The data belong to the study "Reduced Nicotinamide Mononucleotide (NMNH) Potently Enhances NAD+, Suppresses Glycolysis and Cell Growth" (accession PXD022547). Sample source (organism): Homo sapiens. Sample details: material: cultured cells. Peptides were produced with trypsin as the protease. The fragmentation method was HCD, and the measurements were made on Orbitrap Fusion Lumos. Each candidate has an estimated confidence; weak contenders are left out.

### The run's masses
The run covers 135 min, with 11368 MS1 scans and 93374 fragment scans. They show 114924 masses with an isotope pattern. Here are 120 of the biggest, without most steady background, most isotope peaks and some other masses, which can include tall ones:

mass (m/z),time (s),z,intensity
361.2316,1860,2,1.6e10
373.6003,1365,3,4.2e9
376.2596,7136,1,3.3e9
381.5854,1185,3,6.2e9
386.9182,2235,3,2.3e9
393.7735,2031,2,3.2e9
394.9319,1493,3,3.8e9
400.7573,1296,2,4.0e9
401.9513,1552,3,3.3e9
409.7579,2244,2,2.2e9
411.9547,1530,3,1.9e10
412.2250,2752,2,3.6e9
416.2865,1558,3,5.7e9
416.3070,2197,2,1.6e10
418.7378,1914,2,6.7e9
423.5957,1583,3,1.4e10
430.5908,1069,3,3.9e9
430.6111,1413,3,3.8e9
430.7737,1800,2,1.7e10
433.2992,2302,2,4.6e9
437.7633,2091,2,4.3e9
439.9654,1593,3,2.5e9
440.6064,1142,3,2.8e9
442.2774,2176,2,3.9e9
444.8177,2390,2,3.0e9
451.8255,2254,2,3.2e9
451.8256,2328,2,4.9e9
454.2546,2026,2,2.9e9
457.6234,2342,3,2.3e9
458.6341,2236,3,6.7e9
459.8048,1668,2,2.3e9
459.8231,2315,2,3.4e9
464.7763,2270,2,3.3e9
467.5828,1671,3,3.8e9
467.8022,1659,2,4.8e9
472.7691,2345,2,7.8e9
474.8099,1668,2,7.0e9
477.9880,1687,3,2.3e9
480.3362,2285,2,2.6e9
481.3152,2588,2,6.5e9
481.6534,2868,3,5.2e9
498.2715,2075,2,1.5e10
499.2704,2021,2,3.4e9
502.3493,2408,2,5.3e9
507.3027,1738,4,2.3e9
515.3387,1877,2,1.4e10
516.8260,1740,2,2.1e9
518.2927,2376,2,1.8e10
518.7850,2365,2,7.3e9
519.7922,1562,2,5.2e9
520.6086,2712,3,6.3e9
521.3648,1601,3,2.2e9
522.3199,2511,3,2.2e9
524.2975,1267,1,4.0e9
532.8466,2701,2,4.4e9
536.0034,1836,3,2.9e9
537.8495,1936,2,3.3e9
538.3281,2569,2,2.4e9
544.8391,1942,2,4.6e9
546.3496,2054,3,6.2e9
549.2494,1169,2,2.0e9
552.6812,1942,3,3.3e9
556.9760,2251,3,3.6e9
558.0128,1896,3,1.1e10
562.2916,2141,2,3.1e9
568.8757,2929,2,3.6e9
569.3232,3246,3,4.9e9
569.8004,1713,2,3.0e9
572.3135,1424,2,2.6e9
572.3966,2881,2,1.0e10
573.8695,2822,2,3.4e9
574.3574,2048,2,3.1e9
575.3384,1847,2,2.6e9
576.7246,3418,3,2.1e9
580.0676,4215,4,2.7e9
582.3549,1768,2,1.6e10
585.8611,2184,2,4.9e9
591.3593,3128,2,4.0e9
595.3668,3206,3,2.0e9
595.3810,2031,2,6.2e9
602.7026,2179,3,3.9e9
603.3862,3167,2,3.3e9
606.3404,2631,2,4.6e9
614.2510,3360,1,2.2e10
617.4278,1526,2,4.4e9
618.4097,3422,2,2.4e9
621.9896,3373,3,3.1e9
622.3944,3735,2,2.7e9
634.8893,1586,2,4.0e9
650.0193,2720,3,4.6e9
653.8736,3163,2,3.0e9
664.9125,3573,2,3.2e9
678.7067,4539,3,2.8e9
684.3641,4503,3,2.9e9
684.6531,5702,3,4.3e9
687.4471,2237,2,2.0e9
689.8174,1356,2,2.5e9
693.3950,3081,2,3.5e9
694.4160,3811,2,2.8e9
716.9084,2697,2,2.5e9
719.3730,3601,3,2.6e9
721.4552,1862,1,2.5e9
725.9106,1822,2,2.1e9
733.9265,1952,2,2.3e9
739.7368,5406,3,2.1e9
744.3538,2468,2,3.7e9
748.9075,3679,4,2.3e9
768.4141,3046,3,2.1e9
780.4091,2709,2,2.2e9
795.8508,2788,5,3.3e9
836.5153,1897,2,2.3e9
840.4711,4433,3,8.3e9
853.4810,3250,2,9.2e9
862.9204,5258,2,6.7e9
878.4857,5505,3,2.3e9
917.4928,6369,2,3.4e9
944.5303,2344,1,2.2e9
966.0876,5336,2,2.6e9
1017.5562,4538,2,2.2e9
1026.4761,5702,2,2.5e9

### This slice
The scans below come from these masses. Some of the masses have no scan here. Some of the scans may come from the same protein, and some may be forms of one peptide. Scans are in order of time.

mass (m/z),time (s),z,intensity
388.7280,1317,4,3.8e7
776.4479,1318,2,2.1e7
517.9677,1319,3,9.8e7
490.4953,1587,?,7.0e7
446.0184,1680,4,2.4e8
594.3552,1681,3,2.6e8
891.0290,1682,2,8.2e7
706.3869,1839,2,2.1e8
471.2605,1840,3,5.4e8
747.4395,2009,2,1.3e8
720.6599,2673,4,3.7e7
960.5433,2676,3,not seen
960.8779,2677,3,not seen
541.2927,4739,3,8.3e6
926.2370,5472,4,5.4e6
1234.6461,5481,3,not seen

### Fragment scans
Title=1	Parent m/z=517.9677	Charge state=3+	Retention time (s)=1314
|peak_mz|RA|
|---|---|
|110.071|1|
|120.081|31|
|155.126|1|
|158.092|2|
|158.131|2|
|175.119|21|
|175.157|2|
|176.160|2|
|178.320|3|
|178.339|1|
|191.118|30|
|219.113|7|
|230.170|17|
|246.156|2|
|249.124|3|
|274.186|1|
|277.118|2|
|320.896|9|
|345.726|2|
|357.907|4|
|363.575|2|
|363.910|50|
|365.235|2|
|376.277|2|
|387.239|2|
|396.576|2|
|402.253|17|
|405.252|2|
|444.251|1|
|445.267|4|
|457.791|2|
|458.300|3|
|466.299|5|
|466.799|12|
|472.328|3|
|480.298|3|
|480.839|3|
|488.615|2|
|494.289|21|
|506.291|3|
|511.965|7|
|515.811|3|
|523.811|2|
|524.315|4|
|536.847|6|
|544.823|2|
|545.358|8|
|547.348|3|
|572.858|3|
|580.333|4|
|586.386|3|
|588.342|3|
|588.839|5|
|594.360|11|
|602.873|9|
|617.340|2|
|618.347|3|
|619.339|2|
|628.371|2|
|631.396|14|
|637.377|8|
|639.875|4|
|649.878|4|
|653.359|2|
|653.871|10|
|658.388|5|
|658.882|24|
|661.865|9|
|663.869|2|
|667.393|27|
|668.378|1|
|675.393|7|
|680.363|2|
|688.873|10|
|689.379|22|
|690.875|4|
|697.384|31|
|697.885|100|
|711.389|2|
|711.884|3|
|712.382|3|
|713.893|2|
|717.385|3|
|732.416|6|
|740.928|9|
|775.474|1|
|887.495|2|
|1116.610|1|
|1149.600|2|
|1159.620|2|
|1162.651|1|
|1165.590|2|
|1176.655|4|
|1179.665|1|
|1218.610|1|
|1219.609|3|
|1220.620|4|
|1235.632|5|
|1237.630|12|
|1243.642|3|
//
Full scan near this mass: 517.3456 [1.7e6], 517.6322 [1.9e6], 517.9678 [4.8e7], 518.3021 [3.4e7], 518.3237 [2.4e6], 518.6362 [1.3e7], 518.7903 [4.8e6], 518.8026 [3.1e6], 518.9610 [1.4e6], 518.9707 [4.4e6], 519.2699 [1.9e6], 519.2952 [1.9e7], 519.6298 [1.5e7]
Sequences that fit: {"AFEDEK(tmt)K(tmt)AR": 0.99}
Source protein: Proliferation-associated protein 2G4 (PA2G4, Q9UQ80)
Ions assigned: 175.119 -> y1 | 246.156 -> y2 | 480.839 -> y4^2 | 545.358 -> y5^2 | 602.873 -> y6^2 | 402.253 -> y6^3 | 667.393 -> y7^2 | 445.267 -> y7^3 | 740.928 -> y8^2 | 494.289 -> y8^3 | 219.113 -> b2 | 653.871 -> b7^2 | 158.092 -> y1-NH3 | 586.386 -> y3-NH3 | 472.328 -> y4-NH3^2 | 536.847 -> y5-NH3^2 | 594.360 -> y6-NH3^2 | 658.388 -> y7-H2O^2 | 658.882 -> y7-NH3^2 | 732.416 -> y8-NH3^2 | 191.118 -> a2 | 511.965 -> p-H2O^3 | 120.081 -> immonium F | 230.170 -> tag ion

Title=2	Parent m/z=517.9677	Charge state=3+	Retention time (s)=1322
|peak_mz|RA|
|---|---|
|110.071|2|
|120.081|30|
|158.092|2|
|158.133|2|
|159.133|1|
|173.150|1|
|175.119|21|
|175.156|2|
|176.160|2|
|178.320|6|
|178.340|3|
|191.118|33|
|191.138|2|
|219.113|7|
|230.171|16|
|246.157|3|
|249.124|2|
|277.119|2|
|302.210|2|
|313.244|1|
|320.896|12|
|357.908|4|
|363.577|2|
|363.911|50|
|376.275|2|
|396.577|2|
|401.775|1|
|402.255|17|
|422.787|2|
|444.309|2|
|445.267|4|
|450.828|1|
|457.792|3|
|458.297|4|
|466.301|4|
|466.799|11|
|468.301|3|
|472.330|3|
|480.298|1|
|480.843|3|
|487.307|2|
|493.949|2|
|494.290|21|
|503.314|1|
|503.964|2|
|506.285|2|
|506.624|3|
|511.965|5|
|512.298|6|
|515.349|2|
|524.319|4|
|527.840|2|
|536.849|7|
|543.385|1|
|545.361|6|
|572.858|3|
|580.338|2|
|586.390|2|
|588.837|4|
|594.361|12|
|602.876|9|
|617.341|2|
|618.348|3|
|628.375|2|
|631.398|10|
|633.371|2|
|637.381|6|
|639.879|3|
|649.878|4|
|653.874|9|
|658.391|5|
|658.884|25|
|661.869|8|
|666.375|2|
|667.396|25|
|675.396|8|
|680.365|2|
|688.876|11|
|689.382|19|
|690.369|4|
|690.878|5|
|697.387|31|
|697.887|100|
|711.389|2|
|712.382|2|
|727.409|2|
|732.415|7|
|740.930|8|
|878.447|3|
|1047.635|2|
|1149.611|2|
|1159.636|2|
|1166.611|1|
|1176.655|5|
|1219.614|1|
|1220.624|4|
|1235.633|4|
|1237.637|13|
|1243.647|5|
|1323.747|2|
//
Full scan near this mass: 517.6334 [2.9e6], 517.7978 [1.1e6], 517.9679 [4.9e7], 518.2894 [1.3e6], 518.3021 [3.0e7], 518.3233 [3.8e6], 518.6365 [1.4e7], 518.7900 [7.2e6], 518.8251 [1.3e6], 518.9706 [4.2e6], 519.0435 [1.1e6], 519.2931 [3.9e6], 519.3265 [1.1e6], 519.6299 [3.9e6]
The same precursor as scan 1 and at about the same time. Recurring here: that scan's y4^2, y5^2, y6^2, y6^3, y7^2, y7^3, y8^2 and y8^3.
Sequences that fit: {"AFEDEK(tmt)K(tmt)AR": 0.99}
Source protein: Proliferation-associated protein 2G4 (PA2G4, Q9UQ80)
Ions assigned: 175.119 -> y1 | 246.157 -> y2 | 302.210 -> y3^2 | 480.843 -> y4^2 | 545.361 -> y5^2 | 602.876 -> y6^2 | 402.255 -> y6^3 | 667.396 -> y7^2 | 445.267 -> y7^3 | 740.930 -> y8^2 | 494.290 -> y8^3 | 219.113 -> b2 | 653.874 -> b7^2 | 158.092 -> y1-NH3 | 586.390 -> y3-NH3 | 472.330 -> y4-NH3^2 | 536.849 -> y5-NH3^2 | 594.361 -> y6-NH3^2 | 658.391 -> y7-H2O^2 | 658.884 -> y7-NH3^2 | 732.415 -> y8-NH3^2 | 191.118 -> a2 | 511.965 -> p-H2O^3 | 512.298 -> p-NH3^3 | 120.081 -> immonium F | 230.171 -> tag ion

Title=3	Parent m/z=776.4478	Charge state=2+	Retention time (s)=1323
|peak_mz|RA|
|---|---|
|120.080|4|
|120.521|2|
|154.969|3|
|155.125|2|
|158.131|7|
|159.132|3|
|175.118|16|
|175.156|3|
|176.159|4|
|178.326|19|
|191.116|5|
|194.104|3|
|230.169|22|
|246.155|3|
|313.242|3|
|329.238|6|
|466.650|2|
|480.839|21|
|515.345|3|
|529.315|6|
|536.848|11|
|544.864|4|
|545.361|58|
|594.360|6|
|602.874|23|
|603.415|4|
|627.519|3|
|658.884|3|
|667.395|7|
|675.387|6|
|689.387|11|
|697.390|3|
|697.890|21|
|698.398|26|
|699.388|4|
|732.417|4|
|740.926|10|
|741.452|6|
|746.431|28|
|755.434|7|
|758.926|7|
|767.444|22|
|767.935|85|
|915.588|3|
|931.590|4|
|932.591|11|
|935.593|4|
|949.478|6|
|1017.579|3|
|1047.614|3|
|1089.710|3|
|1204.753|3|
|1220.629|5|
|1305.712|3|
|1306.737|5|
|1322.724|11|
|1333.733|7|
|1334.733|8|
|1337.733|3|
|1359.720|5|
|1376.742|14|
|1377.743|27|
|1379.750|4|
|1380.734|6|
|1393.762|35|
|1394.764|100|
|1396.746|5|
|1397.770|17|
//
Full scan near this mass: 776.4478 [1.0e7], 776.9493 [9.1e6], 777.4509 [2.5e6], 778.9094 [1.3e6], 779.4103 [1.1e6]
Same neutral mass as scan 1, at another charge and at about the same time. Recurring here: that scan's y1, y2, y4^2, y5^2, y6^2, y7^2 and y8^2.
Sequences that fit: {"AFEDEK(tmt)K(tmt)AR": 0.99}
Source protein: Proliferation-associated protein 2G4 (PA2G4, Q9UQ80)
Ions assigned: 175.118 -> y1 | 246.155 -> y2 | 603.415 -> y3 | 480.839 -> y4^2 | 1089.710 -> y5 | 545.361 -> y5^2 | 1204.753 -> y6 | 602.874 -> y6^2 | 667.395 -> y7^2 | 740.926 -> y8^2 | 949.478 -> b6 | 1306.737 -> b7 | 689.387 -> b8^2 | 536.848 -> y5-NH3^2 | 594.360 -> y6-NH3^2 | 658.884 -> y7-NH3^2 | 732.417 -> y8-NH3^2 | 191.116 -> a2 | 767.444 -> p-H2O^2 | 767.935 -> p-NH3^2 | 120.080 -> immonium F | 230.169 -> tag ion

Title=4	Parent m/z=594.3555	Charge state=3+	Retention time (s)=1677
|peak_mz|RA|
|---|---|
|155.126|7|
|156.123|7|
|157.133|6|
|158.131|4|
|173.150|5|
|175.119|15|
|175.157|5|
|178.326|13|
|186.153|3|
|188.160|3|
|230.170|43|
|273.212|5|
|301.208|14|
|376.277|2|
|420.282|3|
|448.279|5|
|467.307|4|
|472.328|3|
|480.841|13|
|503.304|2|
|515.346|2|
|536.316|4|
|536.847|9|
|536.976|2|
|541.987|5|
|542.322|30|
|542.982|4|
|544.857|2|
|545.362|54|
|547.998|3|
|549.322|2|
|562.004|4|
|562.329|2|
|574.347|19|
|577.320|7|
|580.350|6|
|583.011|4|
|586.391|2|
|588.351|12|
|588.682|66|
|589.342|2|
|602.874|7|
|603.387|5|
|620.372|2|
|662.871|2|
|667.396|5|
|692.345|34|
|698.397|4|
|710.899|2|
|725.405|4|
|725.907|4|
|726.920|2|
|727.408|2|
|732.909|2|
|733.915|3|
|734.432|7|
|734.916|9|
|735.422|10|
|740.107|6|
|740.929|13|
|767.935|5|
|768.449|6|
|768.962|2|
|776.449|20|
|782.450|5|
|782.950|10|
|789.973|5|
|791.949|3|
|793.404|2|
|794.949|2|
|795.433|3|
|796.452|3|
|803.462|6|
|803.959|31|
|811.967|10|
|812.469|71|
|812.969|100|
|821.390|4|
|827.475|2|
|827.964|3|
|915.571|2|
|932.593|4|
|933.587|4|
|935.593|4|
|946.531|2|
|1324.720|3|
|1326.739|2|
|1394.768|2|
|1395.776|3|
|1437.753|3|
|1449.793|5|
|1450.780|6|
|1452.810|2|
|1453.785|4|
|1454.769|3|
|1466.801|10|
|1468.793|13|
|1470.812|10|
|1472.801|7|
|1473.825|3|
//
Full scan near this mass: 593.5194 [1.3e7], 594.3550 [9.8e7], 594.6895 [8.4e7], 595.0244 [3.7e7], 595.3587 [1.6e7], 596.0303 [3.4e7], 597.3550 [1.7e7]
Against scan 1, this peptide measures about 229.16 Da heavier. The peaks in common include scan 1's y1, y4^2, y5^2, y6^2, y7^2 and y8^2. Moved by the same mass, divided by the ion's charge: scan 1's b2 to 448.279, b7^2 to 768.449.
Sequences that fit: {"(tmt)-AFEDEK(tmt)K(tmt)AR": 0.99}
Source protein: Proliferation-associated protein 2G4 (PA2G4, Q9UQ80)
Ions assigned: 175.119 -> y1 | 480.841 -> y4^2 | 545.362 -> y5^2 | 602.874 -> y6^2 | 667.396 -> y7^2 | 740.929 -> y8^2 | 301.208 -> b1 | 448.279 -> b2 | 577.320 -> b3 | 692.345 -> b4 | 821.390 -> b5 | 768.449 -> b7^2 | 586.391 -> y3-NH3 | 472.328 -> y4-NH3^2 | 536.847 -> y5-NH3^2 | 273.212 -> a1 | 420.282 -> a2 | 549.322 -> a3 | 588.351 -> p-H2O^3 | 588.682 -> p-NH3^3 | 230.170 -> tag ion

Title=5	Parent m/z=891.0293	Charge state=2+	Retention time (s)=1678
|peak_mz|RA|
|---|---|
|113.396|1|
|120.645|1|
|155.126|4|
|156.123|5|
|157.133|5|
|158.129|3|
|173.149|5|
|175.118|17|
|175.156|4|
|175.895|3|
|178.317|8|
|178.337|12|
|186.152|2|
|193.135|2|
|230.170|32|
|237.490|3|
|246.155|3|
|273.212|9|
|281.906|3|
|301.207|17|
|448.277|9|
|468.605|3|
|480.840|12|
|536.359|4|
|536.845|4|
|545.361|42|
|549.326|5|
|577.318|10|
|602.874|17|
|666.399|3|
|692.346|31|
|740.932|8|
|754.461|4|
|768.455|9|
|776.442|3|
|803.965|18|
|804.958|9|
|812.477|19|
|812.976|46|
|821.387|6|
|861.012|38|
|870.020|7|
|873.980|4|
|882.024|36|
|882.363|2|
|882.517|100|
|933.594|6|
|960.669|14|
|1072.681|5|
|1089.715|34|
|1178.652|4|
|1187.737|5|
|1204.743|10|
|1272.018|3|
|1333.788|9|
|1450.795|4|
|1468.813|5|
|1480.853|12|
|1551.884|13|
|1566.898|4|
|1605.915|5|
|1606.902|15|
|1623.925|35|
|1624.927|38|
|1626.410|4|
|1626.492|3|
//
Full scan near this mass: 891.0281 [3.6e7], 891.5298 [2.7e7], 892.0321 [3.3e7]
Same neutral mass as scan 4, at another charge and at about the same time. The peaks in common include scan 4's b4, b5, b7^2, y1, y4^2, y5^2, y6^2 and y8^2.
Sequences that fit: {"(tmt)-AFEDEK(tmt)K(tmt)AR": 0.99}
Source protein: Proliferation-associated protein 2G4 (PA2G4, Q9UQ80)
Ions assigned: 175.118 -> y1 | 246.155 -> y2 | 960.669 -> y4 | 480.840 -> y4^2 | 1089.715 -> y5 | 545.361 -> y5^2 | 1204.743 -> y6 | 602.874 -> y6^2 | 1333.788 -> y7 | 1480.853 -> y8 | 740.932 -> y8^2 | 301.207 -> b1 | 448.277 -> b2 | 577.318 -> b3 | 692.346 -> b4 | 821.387 -> b5 | 1178.652 -> b6 | 768.455 -> b7^2 | 1072.681 -> y5-NH3 | 536.359 -> y5-H2O^2 | 536.845 -> y5-NH3^2 | 273.212 -> a1 | 549.326 -> a3 | 882.024 -> p-H2O^2 | 882.517 -> p-NH3^2 | 230.170 -> tag ion

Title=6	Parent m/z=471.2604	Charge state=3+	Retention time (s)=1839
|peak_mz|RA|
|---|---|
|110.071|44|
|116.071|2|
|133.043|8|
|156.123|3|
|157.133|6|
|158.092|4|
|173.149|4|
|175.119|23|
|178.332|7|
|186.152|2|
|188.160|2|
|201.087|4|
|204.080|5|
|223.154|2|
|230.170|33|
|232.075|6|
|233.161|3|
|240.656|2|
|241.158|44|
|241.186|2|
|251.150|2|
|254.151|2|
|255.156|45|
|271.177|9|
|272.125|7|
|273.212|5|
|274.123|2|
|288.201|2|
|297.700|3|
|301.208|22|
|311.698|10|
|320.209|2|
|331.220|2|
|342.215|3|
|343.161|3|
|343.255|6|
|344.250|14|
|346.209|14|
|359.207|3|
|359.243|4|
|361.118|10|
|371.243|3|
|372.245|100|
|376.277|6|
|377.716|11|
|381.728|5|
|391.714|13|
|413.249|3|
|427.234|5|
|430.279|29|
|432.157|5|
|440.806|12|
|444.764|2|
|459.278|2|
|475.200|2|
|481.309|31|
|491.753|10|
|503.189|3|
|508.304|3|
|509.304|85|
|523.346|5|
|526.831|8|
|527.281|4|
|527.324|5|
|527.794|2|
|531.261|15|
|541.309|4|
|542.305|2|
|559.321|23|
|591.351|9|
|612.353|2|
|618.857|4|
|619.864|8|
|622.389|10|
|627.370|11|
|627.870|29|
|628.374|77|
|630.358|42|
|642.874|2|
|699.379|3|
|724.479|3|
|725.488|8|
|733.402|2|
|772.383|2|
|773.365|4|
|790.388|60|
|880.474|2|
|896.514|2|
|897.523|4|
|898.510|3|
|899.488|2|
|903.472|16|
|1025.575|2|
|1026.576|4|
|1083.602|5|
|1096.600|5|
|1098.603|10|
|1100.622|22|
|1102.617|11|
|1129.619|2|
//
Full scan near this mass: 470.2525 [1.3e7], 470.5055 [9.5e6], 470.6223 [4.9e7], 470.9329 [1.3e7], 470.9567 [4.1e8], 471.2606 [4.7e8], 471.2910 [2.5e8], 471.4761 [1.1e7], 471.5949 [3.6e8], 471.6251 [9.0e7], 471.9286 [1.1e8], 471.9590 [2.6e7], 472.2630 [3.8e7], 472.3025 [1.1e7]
Sequences that fit: {"(tmt)-AAHLC(cam)AEAALR": 0.99}
Source protein: Proliferation-associated protein 2G4 (PA2G4, Q9UQ80)
Ions assigned: 175.119 -> y1 | 288.201 -> y2 | 359.243 -> y3 | 430.279 -> y4 | 559.321 -> y5 | 630.358 -> y6 | 790.388 -> y7 | 903.472 -> y8 | 301.208 -> b1 | 372.245 -> b2 | 509.304 -> b3 | 255.156 -> b3^2 | 622.389 -> b4 | 311.698 -> b4^2 | 391.714 -> b5^2 | 427.234 -> b6^2 | 491.753 -> b7^2 | 158.092 -> y1-NH3 | 271.177 -> y2-NH3 | 342.215 -> y3-NH3 | 413.249 -> y4-NH3 | 541.309 -> y5-H2O | 612.353 -> y6-H2O | 772.383 -> y7-H2O | 773.365 -> y7-NH3 | 273.212 -> a1 | 344.250 -> a2 | 481.309 -> a3 | 201.087 -> int(AE) | 204.080 -> int(C(cam)A-CO) | 223.154 -> int(HL-CO) | 232.075 -> int(C(cam)A) | 251.150 -> int(HL) | 272.125 -> int(AEA) | 274.123 -> int(LC(cam)) | 343.161 -> int(AEAA) | 361.118 -> int(C(cam)AE) | 432.157 -> int(C(cam)AEA) | 110.071 -> immonium H | 133.043 -> immonium C(cam) | 230.170 -> tag ion

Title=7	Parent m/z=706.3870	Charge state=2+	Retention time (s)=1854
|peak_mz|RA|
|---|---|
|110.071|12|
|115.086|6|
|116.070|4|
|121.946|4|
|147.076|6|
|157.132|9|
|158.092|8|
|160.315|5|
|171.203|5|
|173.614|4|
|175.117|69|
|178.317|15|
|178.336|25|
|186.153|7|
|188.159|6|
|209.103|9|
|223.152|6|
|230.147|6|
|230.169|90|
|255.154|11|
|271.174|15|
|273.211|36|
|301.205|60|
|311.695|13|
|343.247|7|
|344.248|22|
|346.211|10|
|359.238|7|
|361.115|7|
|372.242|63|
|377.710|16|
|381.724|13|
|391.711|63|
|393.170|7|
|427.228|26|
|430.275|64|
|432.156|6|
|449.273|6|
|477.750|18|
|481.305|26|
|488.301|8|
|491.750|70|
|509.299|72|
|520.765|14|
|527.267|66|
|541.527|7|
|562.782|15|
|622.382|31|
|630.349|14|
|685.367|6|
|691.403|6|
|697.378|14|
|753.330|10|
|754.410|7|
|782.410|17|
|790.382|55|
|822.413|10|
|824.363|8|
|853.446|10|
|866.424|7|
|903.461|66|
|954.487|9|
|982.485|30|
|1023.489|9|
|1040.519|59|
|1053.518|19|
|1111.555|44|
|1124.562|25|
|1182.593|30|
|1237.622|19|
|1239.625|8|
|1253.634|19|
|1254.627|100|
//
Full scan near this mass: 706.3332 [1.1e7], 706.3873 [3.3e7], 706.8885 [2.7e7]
Same neutral mass as scan 6, at another charge and at about the same time. The peaks in common include that scan's b6^2, b7^2, y1, y3, y4, y6, y7 and y8.
Sequences that fit: {"(tmt)-AAHLC(cam)AEAALR": 0.99}
Source protein: Proliferation-associated protein 2G4 (PA2G4, Q9UQ80)
Ions assigned: 175.117 -> y1 | 359.238 -> y3 | 430.275 -> y4 | 630.349 -> y6 | 790.382 -> y7 | 903.461 -> y8 | 1040.519 -> y9 | 520.765 -> y9^2 | 1111.555 -> y10 | 301.205 -> b1 | 372.242 -> b2 | 509.299 -> b3 | 622.382 -> b4 | 782.410 -> b5 | 391.711 -> b5^2 | 853.446 -> b6 | 427.228 -> b6^2 | 982.485 -> b7 | 491.750 -> b7^2 | 1053.518 -> b8 | 527.267 -> b8^2 | 1124.562 -> b9 | 562.782 -> b9^2 | 158.092 -> y1-NH3 | 271.174 -> y2-NH3 | 1023.489 -> y9-NH3 | 273.211 -> a1 | 344.248 -> a2 | 481.305 -> a3 | 697.378 -> p-H2O^2 | 209.103 -> int(AH) | 361.115 -> int(C(cam)AE) | 110.071 -> immonium H | 230.169 -> tag ion

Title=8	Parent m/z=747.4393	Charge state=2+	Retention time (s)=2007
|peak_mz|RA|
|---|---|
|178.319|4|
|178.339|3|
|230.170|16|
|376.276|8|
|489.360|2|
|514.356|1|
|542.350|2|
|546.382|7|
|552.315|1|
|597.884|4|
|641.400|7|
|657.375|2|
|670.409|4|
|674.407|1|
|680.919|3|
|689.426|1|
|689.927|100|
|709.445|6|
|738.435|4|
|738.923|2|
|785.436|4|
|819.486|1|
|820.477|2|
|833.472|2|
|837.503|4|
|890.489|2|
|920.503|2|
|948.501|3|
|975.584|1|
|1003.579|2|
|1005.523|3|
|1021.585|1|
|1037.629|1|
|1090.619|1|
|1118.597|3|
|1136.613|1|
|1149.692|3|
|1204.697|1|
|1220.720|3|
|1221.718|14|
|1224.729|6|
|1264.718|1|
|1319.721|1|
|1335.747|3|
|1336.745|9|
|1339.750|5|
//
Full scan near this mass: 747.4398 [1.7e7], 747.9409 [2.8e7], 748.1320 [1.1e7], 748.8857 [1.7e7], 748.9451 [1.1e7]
Sequences that fit: {"DPSK(tmt)QYGLK(tmt)": 0.99}
Source protein: Proliferation-associated protein 2G4 (PA2G4, Q9UQ80)
Ions assigned: 376.276 -> y1 | 489.360 -> y2 | 546.382 -> y3 | 709.445 -> y4 | 837.503 -> y5 | 597.884 -> y6^2 | 641.400 -> y7^2 | 689.927 -> y8^2 | 657.375 -> b4 | 785.436 -> b5 | 948.501 -> b6 | 1005.523 -> b7 | 1118.597 -> b8 | 820.477 -> y5-NH3 | 680.919 -> y8-H2O^2 | 920.503 -> a6 | 738.435 -> p-H2O^2 | 738.923 -> p-NH3^2 | 542.350 -> int(PSK(tmt)) | 670.409 -> int(PSK(tmt)Q) | 833.472 -> int(PSK(tmt)QY) | 890.489 -> int(PSK(tmt)QYG) | 230.170 -> tag ion

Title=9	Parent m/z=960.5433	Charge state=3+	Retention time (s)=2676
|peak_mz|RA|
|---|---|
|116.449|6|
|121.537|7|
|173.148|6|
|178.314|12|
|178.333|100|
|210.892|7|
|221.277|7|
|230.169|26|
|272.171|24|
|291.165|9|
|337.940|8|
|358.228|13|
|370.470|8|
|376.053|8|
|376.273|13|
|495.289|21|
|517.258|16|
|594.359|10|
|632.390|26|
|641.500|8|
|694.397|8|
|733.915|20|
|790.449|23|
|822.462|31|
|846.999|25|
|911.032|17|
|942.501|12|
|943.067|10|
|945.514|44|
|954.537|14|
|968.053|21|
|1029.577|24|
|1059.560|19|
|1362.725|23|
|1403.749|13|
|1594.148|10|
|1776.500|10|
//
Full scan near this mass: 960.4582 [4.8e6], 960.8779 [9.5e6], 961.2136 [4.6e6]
Sequences that fit: {"(tmt)-QHVIDGEK(tmt)TIIQNPTDQQK(tmt)": 0.99}
Source protein: Proliferation-associated protein 2G4 (PA2G4, Q9UQ80)
Ions assigned: 376.273 -> y1 | 632.390 -> y3 | 945.514 -> y6 | 1059.560 -> y7 | 1029.577 -> y14^2 | 358.228 -> b1 | 495.289 -> b2 | 594.359 -> b3 | 822.462 -> b5 | 733.915 -> b9^2 | 790.449 -> b10^2 | 846.999 -> b11^2 | 911.032 -> b12^2 | 968.053 -> b13^2 | 954.537 -> p-H2O^3 | 230.169 -> tag ion

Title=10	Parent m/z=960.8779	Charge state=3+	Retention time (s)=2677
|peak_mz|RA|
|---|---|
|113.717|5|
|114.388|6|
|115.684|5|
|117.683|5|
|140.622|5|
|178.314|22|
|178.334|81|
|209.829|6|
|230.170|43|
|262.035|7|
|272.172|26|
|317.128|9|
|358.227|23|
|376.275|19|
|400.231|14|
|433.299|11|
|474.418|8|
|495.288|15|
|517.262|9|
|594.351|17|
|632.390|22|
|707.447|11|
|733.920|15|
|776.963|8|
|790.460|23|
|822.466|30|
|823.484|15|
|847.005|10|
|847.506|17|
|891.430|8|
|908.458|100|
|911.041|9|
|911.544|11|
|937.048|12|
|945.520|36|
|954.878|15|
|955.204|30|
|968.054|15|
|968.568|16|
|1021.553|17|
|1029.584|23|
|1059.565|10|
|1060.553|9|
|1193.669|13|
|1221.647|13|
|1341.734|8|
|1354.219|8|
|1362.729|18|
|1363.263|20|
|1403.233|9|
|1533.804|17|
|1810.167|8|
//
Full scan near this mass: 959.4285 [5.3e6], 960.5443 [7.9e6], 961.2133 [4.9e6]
Sequences that fit: {"(tmt)-QHVIDGEK(tmt)TIIQNPTDQQK(tmt) isolated at M+1": 0.99}
Source protein: Proliferation-associated protein 2G4 (PA2G4, Q9UQ80)
Ions assigned: 376.275 -> y1 | 632.390 -> y3 | 945.520 -> y6 | 1059.565 -> y7 | 1029.584 -> y14^2 | 358.227 -> b1 | 495.288 -> b2 | 594.351 -> b3 | 707.447 -> b4 | 822.466 -> b5 | 733.920 -> b9^2 | 790.460 -> b10^2 | 847.005 -> b11^2 | 911.041 -> b12^2 | 968.054 -> b13^2 | 954.878 -> p-NH3^3 | 230.170 -> tag ion | 847.506 -> b11^2 iso1 | 911.544 -> b12^2 iso1 | 955.204 -> p-NH3^3 iso1

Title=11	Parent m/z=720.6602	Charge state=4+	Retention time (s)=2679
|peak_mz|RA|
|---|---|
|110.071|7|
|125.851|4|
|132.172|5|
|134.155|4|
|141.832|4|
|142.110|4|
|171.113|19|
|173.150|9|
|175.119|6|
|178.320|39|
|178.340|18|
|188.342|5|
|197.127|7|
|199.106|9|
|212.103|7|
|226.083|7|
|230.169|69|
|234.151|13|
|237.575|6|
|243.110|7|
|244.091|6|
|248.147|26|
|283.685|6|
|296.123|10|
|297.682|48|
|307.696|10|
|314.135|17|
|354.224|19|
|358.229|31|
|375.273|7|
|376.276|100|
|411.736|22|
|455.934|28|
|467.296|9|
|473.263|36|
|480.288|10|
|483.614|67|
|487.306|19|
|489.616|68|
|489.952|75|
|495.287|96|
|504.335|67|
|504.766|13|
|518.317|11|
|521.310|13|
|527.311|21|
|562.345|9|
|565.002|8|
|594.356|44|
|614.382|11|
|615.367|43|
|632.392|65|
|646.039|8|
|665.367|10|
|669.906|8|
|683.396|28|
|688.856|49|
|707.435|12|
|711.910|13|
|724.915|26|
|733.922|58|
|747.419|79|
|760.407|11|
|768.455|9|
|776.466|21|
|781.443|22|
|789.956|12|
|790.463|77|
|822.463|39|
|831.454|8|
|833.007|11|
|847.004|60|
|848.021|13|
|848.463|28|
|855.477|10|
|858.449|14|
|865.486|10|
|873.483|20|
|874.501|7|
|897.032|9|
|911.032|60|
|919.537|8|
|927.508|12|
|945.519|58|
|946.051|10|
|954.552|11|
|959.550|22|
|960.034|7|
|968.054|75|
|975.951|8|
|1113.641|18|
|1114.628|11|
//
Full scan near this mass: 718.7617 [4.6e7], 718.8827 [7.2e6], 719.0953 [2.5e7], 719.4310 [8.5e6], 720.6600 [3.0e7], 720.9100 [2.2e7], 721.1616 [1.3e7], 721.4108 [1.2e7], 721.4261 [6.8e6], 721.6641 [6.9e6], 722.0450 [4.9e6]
Same neutral mass as scan 9, at another charge and at about the same time. Recurring here: that scan's b9^2, b10^2, b11^2, b12^2, b13^2, y1, y3 and y6.
Sequences that fit: {"(tmt)-QHVIDGEK(tmt)TIIQNPTDQQK(tmt)": 0.99}
Source protein: Proliferation-associated protein 2G4 (PA2G4, Q9UQ80)
Ions assigned: 376.276 -> y1 | 504.335 -> y2 | 632.392 -> y3 | 747.419 -> y4 | 848.463 -> y5 | 945.519 -> y6 | 473.263 -> y6^2 | 358.229 -> b1 | 495.287 -> b2 | 248.147 -> b2^2 | 594.356 -> b3 | 297.682 -> b3^2 | 707.435 -> b4 | 354.224 -> b4^2 | 822.463 -> b5 | 411.736 -> b5^2 | 504.766 -> b7^2 | 683.396 -> b8^2 | 455.934 -> b8^3 | 733.922 -> b9^2 | 489.616 -> b9^3 | 790.463 -> b10^2 | 527.311 -> b10^3 | 847.004 -> b11^2 | 565.002 -> b11^3 | 911.032 -> b12^2 | 968.054 -> b13^2 | 487.306 -> y2-NH3 | 614.382 -> y3-H2O | 615.367 -> y3-NH3 | 927.508 -> y6-H2O | 724.915 -> b9-H2O^2 | 959.550 -> b13-NH3^2 | 467.296 -> a2 | 171.113 -> int(PT-CO) | 199.106 -> int(PT) | 212.103 -> int(NP) | 243.110 -> int(QN) | 244.091 -> int(DQ) | 296.123 -> int(PTD-H2O) | 314.135 -> int(PTD) | 110.071 -> immonium H | 230.169 -> tag ion | 489.952 -> b9^3 iso1

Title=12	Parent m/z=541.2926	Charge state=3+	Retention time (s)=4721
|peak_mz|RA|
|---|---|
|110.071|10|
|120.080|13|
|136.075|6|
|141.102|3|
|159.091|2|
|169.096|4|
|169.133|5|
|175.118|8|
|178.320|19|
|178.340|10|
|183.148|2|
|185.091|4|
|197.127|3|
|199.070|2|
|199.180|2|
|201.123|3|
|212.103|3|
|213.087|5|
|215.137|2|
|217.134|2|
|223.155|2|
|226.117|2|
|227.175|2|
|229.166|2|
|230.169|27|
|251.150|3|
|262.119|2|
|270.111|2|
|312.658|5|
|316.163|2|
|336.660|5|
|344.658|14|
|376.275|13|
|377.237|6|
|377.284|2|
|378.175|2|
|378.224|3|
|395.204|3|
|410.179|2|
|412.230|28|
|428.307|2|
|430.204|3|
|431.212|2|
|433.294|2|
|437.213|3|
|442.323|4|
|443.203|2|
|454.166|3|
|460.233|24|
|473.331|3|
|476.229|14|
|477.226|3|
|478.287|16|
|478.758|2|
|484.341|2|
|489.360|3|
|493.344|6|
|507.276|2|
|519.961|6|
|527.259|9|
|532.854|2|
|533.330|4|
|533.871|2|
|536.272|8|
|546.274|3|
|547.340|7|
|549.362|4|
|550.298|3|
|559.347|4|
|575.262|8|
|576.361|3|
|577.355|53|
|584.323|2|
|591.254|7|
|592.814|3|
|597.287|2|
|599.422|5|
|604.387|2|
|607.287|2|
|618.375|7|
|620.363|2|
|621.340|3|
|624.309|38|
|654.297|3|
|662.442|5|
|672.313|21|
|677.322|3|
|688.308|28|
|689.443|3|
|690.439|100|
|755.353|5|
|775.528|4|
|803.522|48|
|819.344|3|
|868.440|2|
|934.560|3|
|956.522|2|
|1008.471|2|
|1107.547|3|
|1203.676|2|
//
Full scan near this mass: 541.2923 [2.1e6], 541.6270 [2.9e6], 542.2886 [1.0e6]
Sequences that fit: {"(tmt)-FTVLLM(ox)PN(deam)GPMR": 0.60, "(tmt)-FTVLLMPN(deam)GPM(ox)R": 0.35}
Source protein: Proliferation-associated protein 2G4 (PA2G4, Q9UQ80)
Ions assigned for the leading candidate: 175.118 -> y1 | 460.233 -> y4 | 575.262 -> y5 | 672.313 -> y6 | 336.660 -> y6^2 | 819.344 -> y7 | 410.179 -> y7^2 | 377.237 -> b1 | 478.287 -> b2 | 577.355 -> b3 | 690.439 -> b4 | 803.522 -> b5 | 443.203 -> y4-NH3 | 755.353 -> y7-CH4SO | 868.440 -> y8-CH4SO | 559.347 -> b3-H2O | 549.362 -> a3 | 662.442 -> a4 | 775.528 -> a5 | 519.961 -> p-CH4SO^3 | 185.091 -> int(PN(deam)-CO) | 199.180 -> int(LL-CO) | 201.123 -> int(TV) | 213.087 -> int(PN(deam)) | 227.175 -> int(LL) | 120.080 -> immonium F | 230.169 -> tag ion

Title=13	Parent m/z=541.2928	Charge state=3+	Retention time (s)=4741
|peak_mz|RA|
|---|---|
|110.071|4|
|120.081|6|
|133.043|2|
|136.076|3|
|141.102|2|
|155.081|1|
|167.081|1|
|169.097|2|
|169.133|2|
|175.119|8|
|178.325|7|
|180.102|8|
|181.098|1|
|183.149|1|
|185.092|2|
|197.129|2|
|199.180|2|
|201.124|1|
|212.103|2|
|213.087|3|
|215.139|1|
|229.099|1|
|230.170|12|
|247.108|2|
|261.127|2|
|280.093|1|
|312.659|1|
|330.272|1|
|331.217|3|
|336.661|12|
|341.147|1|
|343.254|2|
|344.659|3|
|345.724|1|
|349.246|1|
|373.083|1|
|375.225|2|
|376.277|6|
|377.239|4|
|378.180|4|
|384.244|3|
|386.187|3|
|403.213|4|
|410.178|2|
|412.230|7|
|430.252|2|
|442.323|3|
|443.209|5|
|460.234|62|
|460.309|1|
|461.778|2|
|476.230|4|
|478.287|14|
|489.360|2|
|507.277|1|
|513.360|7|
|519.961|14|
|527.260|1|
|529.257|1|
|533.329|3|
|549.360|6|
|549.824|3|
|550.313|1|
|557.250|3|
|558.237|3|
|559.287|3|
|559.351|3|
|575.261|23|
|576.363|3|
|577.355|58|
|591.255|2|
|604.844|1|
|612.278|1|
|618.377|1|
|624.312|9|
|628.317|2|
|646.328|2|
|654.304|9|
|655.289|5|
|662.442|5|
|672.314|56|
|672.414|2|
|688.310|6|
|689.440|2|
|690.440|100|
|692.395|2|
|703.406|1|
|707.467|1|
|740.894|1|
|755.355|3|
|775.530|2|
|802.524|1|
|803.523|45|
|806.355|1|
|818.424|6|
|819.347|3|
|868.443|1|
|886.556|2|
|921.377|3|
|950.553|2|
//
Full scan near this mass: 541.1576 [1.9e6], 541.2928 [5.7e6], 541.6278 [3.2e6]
Sequences that fit: {"(tmt)-FTVLLM(ox)PN(deam)GPMR": 0.99}
Source protein: Proliferation-associated protein 2G4 (PA2G4, Q9UQ80)
Ions assigned: 175.119 -> y1 | 403.213 -> y3 | 460.234 -> y4 | 575.261 -> y5 | 672.314 -> y6 | 336.661 -> y6^2 | 819.347 -> y7 | 410.178 -> y7^2 | 377.239 -> b1 | 478.287 -> b2 | 577.355 -> b3 | 690.440 -> b4 | 803.523 -> b5 | 950.553 -> b6 | 386.187 -> y3-NH3 | 443.209 -> y4-NH3 | 558.237 -> y5-NH3 | 655.289 -> y6-NH3 | 755.355 -> y7-CH4SO | 378.180 -> y7-CH4SO^2 | 886.556 -> b6-CH4SO | 349.246 -> a1 | 549.360 -> a3 | 662.442 -> a4 | 775.530 -> a5 | 519.961 -> p-CH4SO^3 | 155.081 -> int(GP) | 185.092 -> int(PN(deam)-CO) | 201.124 -> int(TV) | 213.087 -> int(PN(deam)) | 229.099 -> int(PM) | 261.127 -> int(LM(ox)) | 120.081 -> immonium F | 230.170 -> tag ion

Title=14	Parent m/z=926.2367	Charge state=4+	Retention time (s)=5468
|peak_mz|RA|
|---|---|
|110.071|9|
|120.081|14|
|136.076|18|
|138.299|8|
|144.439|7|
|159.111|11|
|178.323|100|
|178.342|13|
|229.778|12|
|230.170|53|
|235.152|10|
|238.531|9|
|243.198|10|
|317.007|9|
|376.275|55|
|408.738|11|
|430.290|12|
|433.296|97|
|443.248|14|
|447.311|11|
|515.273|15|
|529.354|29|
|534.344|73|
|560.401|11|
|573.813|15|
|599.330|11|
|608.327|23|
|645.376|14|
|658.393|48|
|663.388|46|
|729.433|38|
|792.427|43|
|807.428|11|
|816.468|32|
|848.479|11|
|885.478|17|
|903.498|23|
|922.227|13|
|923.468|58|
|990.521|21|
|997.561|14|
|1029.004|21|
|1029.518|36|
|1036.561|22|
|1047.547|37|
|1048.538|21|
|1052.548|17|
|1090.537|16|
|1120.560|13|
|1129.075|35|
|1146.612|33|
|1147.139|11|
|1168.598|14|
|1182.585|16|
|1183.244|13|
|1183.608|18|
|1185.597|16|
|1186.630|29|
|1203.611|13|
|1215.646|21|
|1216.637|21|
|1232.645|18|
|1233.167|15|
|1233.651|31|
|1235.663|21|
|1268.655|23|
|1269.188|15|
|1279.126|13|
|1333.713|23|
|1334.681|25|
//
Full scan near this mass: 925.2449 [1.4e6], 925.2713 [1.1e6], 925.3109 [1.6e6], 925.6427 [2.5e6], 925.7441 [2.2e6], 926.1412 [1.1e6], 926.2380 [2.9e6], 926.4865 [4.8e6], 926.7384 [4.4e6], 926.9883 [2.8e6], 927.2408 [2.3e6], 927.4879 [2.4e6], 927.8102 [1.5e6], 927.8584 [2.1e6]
Sequences that fit: {"(tmt)-SLVEASSSGVSVLSLC(cam)EK(tmt)GDAMIMEETGK(tmt)": 0.99}
Source protein: Proliferation-associated protein 2G4 (PA2G4, Q9UQ80)
Ions assigned: 376.275 -> y1 | 433.296 -> y2 | 534.344 -> y3 | 663.388 -> y4 | 792.427 -> y5 | 923.468 -> y6 | 1036.561 -> y7 | 1029.004 -> y14^2 | 1129.075 -> y16^2 | 1185.597 -> y17^2 | 430.290 -> b2 | 529.354 -> b3 | 658.393 -> b4 | 729.433 -> b5 | 816.468 -> b6 | 903.498 -> b7 | 990.521 -> b8 | 1047.547 -> b9 | 1146.612 -> b10 | 1233.651 -> b11 | 1232.645 -> b20^2 | 1333.713 -> b22^2 | 645.376 -> y4-H2O | 1120.560 -> y16-NH3^2 | 885.478 -> b7-H2O | 1215.646 -> b11-H2O | 230.170 -> tag ion

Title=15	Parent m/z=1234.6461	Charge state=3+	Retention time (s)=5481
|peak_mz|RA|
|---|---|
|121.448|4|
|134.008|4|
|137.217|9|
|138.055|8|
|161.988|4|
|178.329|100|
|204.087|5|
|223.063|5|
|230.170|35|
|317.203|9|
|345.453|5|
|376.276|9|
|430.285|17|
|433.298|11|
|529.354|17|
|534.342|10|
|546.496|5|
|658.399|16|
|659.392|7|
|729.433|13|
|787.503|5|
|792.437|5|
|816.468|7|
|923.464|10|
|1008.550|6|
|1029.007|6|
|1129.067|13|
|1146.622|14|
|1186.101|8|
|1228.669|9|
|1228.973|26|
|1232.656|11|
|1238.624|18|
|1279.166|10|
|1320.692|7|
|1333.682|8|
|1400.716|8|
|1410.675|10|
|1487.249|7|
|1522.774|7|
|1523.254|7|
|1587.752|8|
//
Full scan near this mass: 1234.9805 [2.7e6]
The same neutral mass as scan 14, at another charge and at about the same time. Recurring here: that scan's b20^2, y1, y2, y3, y5, y6, y14^2 and y16^2.
Sequences that fit: {"(tmt)-SLVEASSSGVSVLSLC(cam)EK(tmt)GDAMIMEETGK(tmt)": 0.99}
Source protein: Proliferation-associated protein 2G4 (PA2G4, Q9UQ80)
Ions assigned: 376.276 -> y1 | 433.298 -> y2 | 534.342 -> y3 | 792.437 -> y5 | 923.464 -> y6 | 1238.624 -> y9 | 1410.675 -> y11 | 1029.007 -> y14^2 | 1129.067 -> y16^2 | 1487.249 -> y24^2 | 1522.774 -> y25^2 | 317.203 -> b1 | 430.285 -> b2 | 529.354 -> b3 | 658.399 -> b4 | 729.433 -> b5 | 816.468 -> b6 | 1146.622 -> b10 | 1232.656 -> b20^2 | 1333.682 -> b22^2 | 1228.973 -> p-NH3^3 | 230.170 -> tag ion

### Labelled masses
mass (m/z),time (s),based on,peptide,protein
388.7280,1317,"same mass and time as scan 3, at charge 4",AFEDEK(tmt)K(tmt)AR,PA2G4
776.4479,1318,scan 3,AFEDEK(tmt)K(tmt)AR,PA2G4
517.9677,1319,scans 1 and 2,AFEDEK(tmt)K(tmt)AR,PA2G4
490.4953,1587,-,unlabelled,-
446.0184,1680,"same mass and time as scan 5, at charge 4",(tmt)-AFEDEK(tmt)K(tmt)AR,PA2G4
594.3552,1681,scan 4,(tmt)-AFEDEK(tmt)K(tmt)AR,PA2G4
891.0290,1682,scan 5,(tmt)-AFEDEK(tmt)K(tmt)AR,PA2G4
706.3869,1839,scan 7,(tmt)-AAHLC(cam)AEAALR,PA2G4
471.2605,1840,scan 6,(tmt)-AAHLC(cam)AEAALR,PA2G4
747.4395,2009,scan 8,DPSK(tmt)QYGLK(tmt),PA2G4
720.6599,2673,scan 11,(tmt)-QHVIDGEK(tmt)TIIQNPTDQQK(tmt),PA2G4
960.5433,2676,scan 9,(tmt)-QHVIDGEK(tmt)TIIQNPTDQQK(tmt),PA2G4
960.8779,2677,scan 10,(tmt)-QHVIDGEK(tmt)TIIQNPTDQQK(tmt) isolated at M+1,PA2G4
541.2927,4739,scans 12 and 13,(tmt)-FTVLLM(ox)PN(deam)GPMR,PA2G4
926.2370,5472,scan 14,(tmt)-SLVEASSSGVSVLSLC(cam)EK(tmt)GDAMIMEETGK(tmt),PA2G4
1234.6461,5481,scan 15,(tmt)-SLVEASSSGVSVLSLC(cam)EK(tmt)GDAMIMEETGK(tmt),PA2G4

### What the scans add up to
- Scans 1, 2, 3, 4, 5, 6, 7, 8, 9, 10, 11, 12, 13, 14 and 15: 6 peptides of Proliferation-associated protein 2G4 (PA2G4, Q9UQ80). These scans cover residues 34-62, 145-155, 192-210, 250-258, 282-290 and 321-332 of its 394 residues.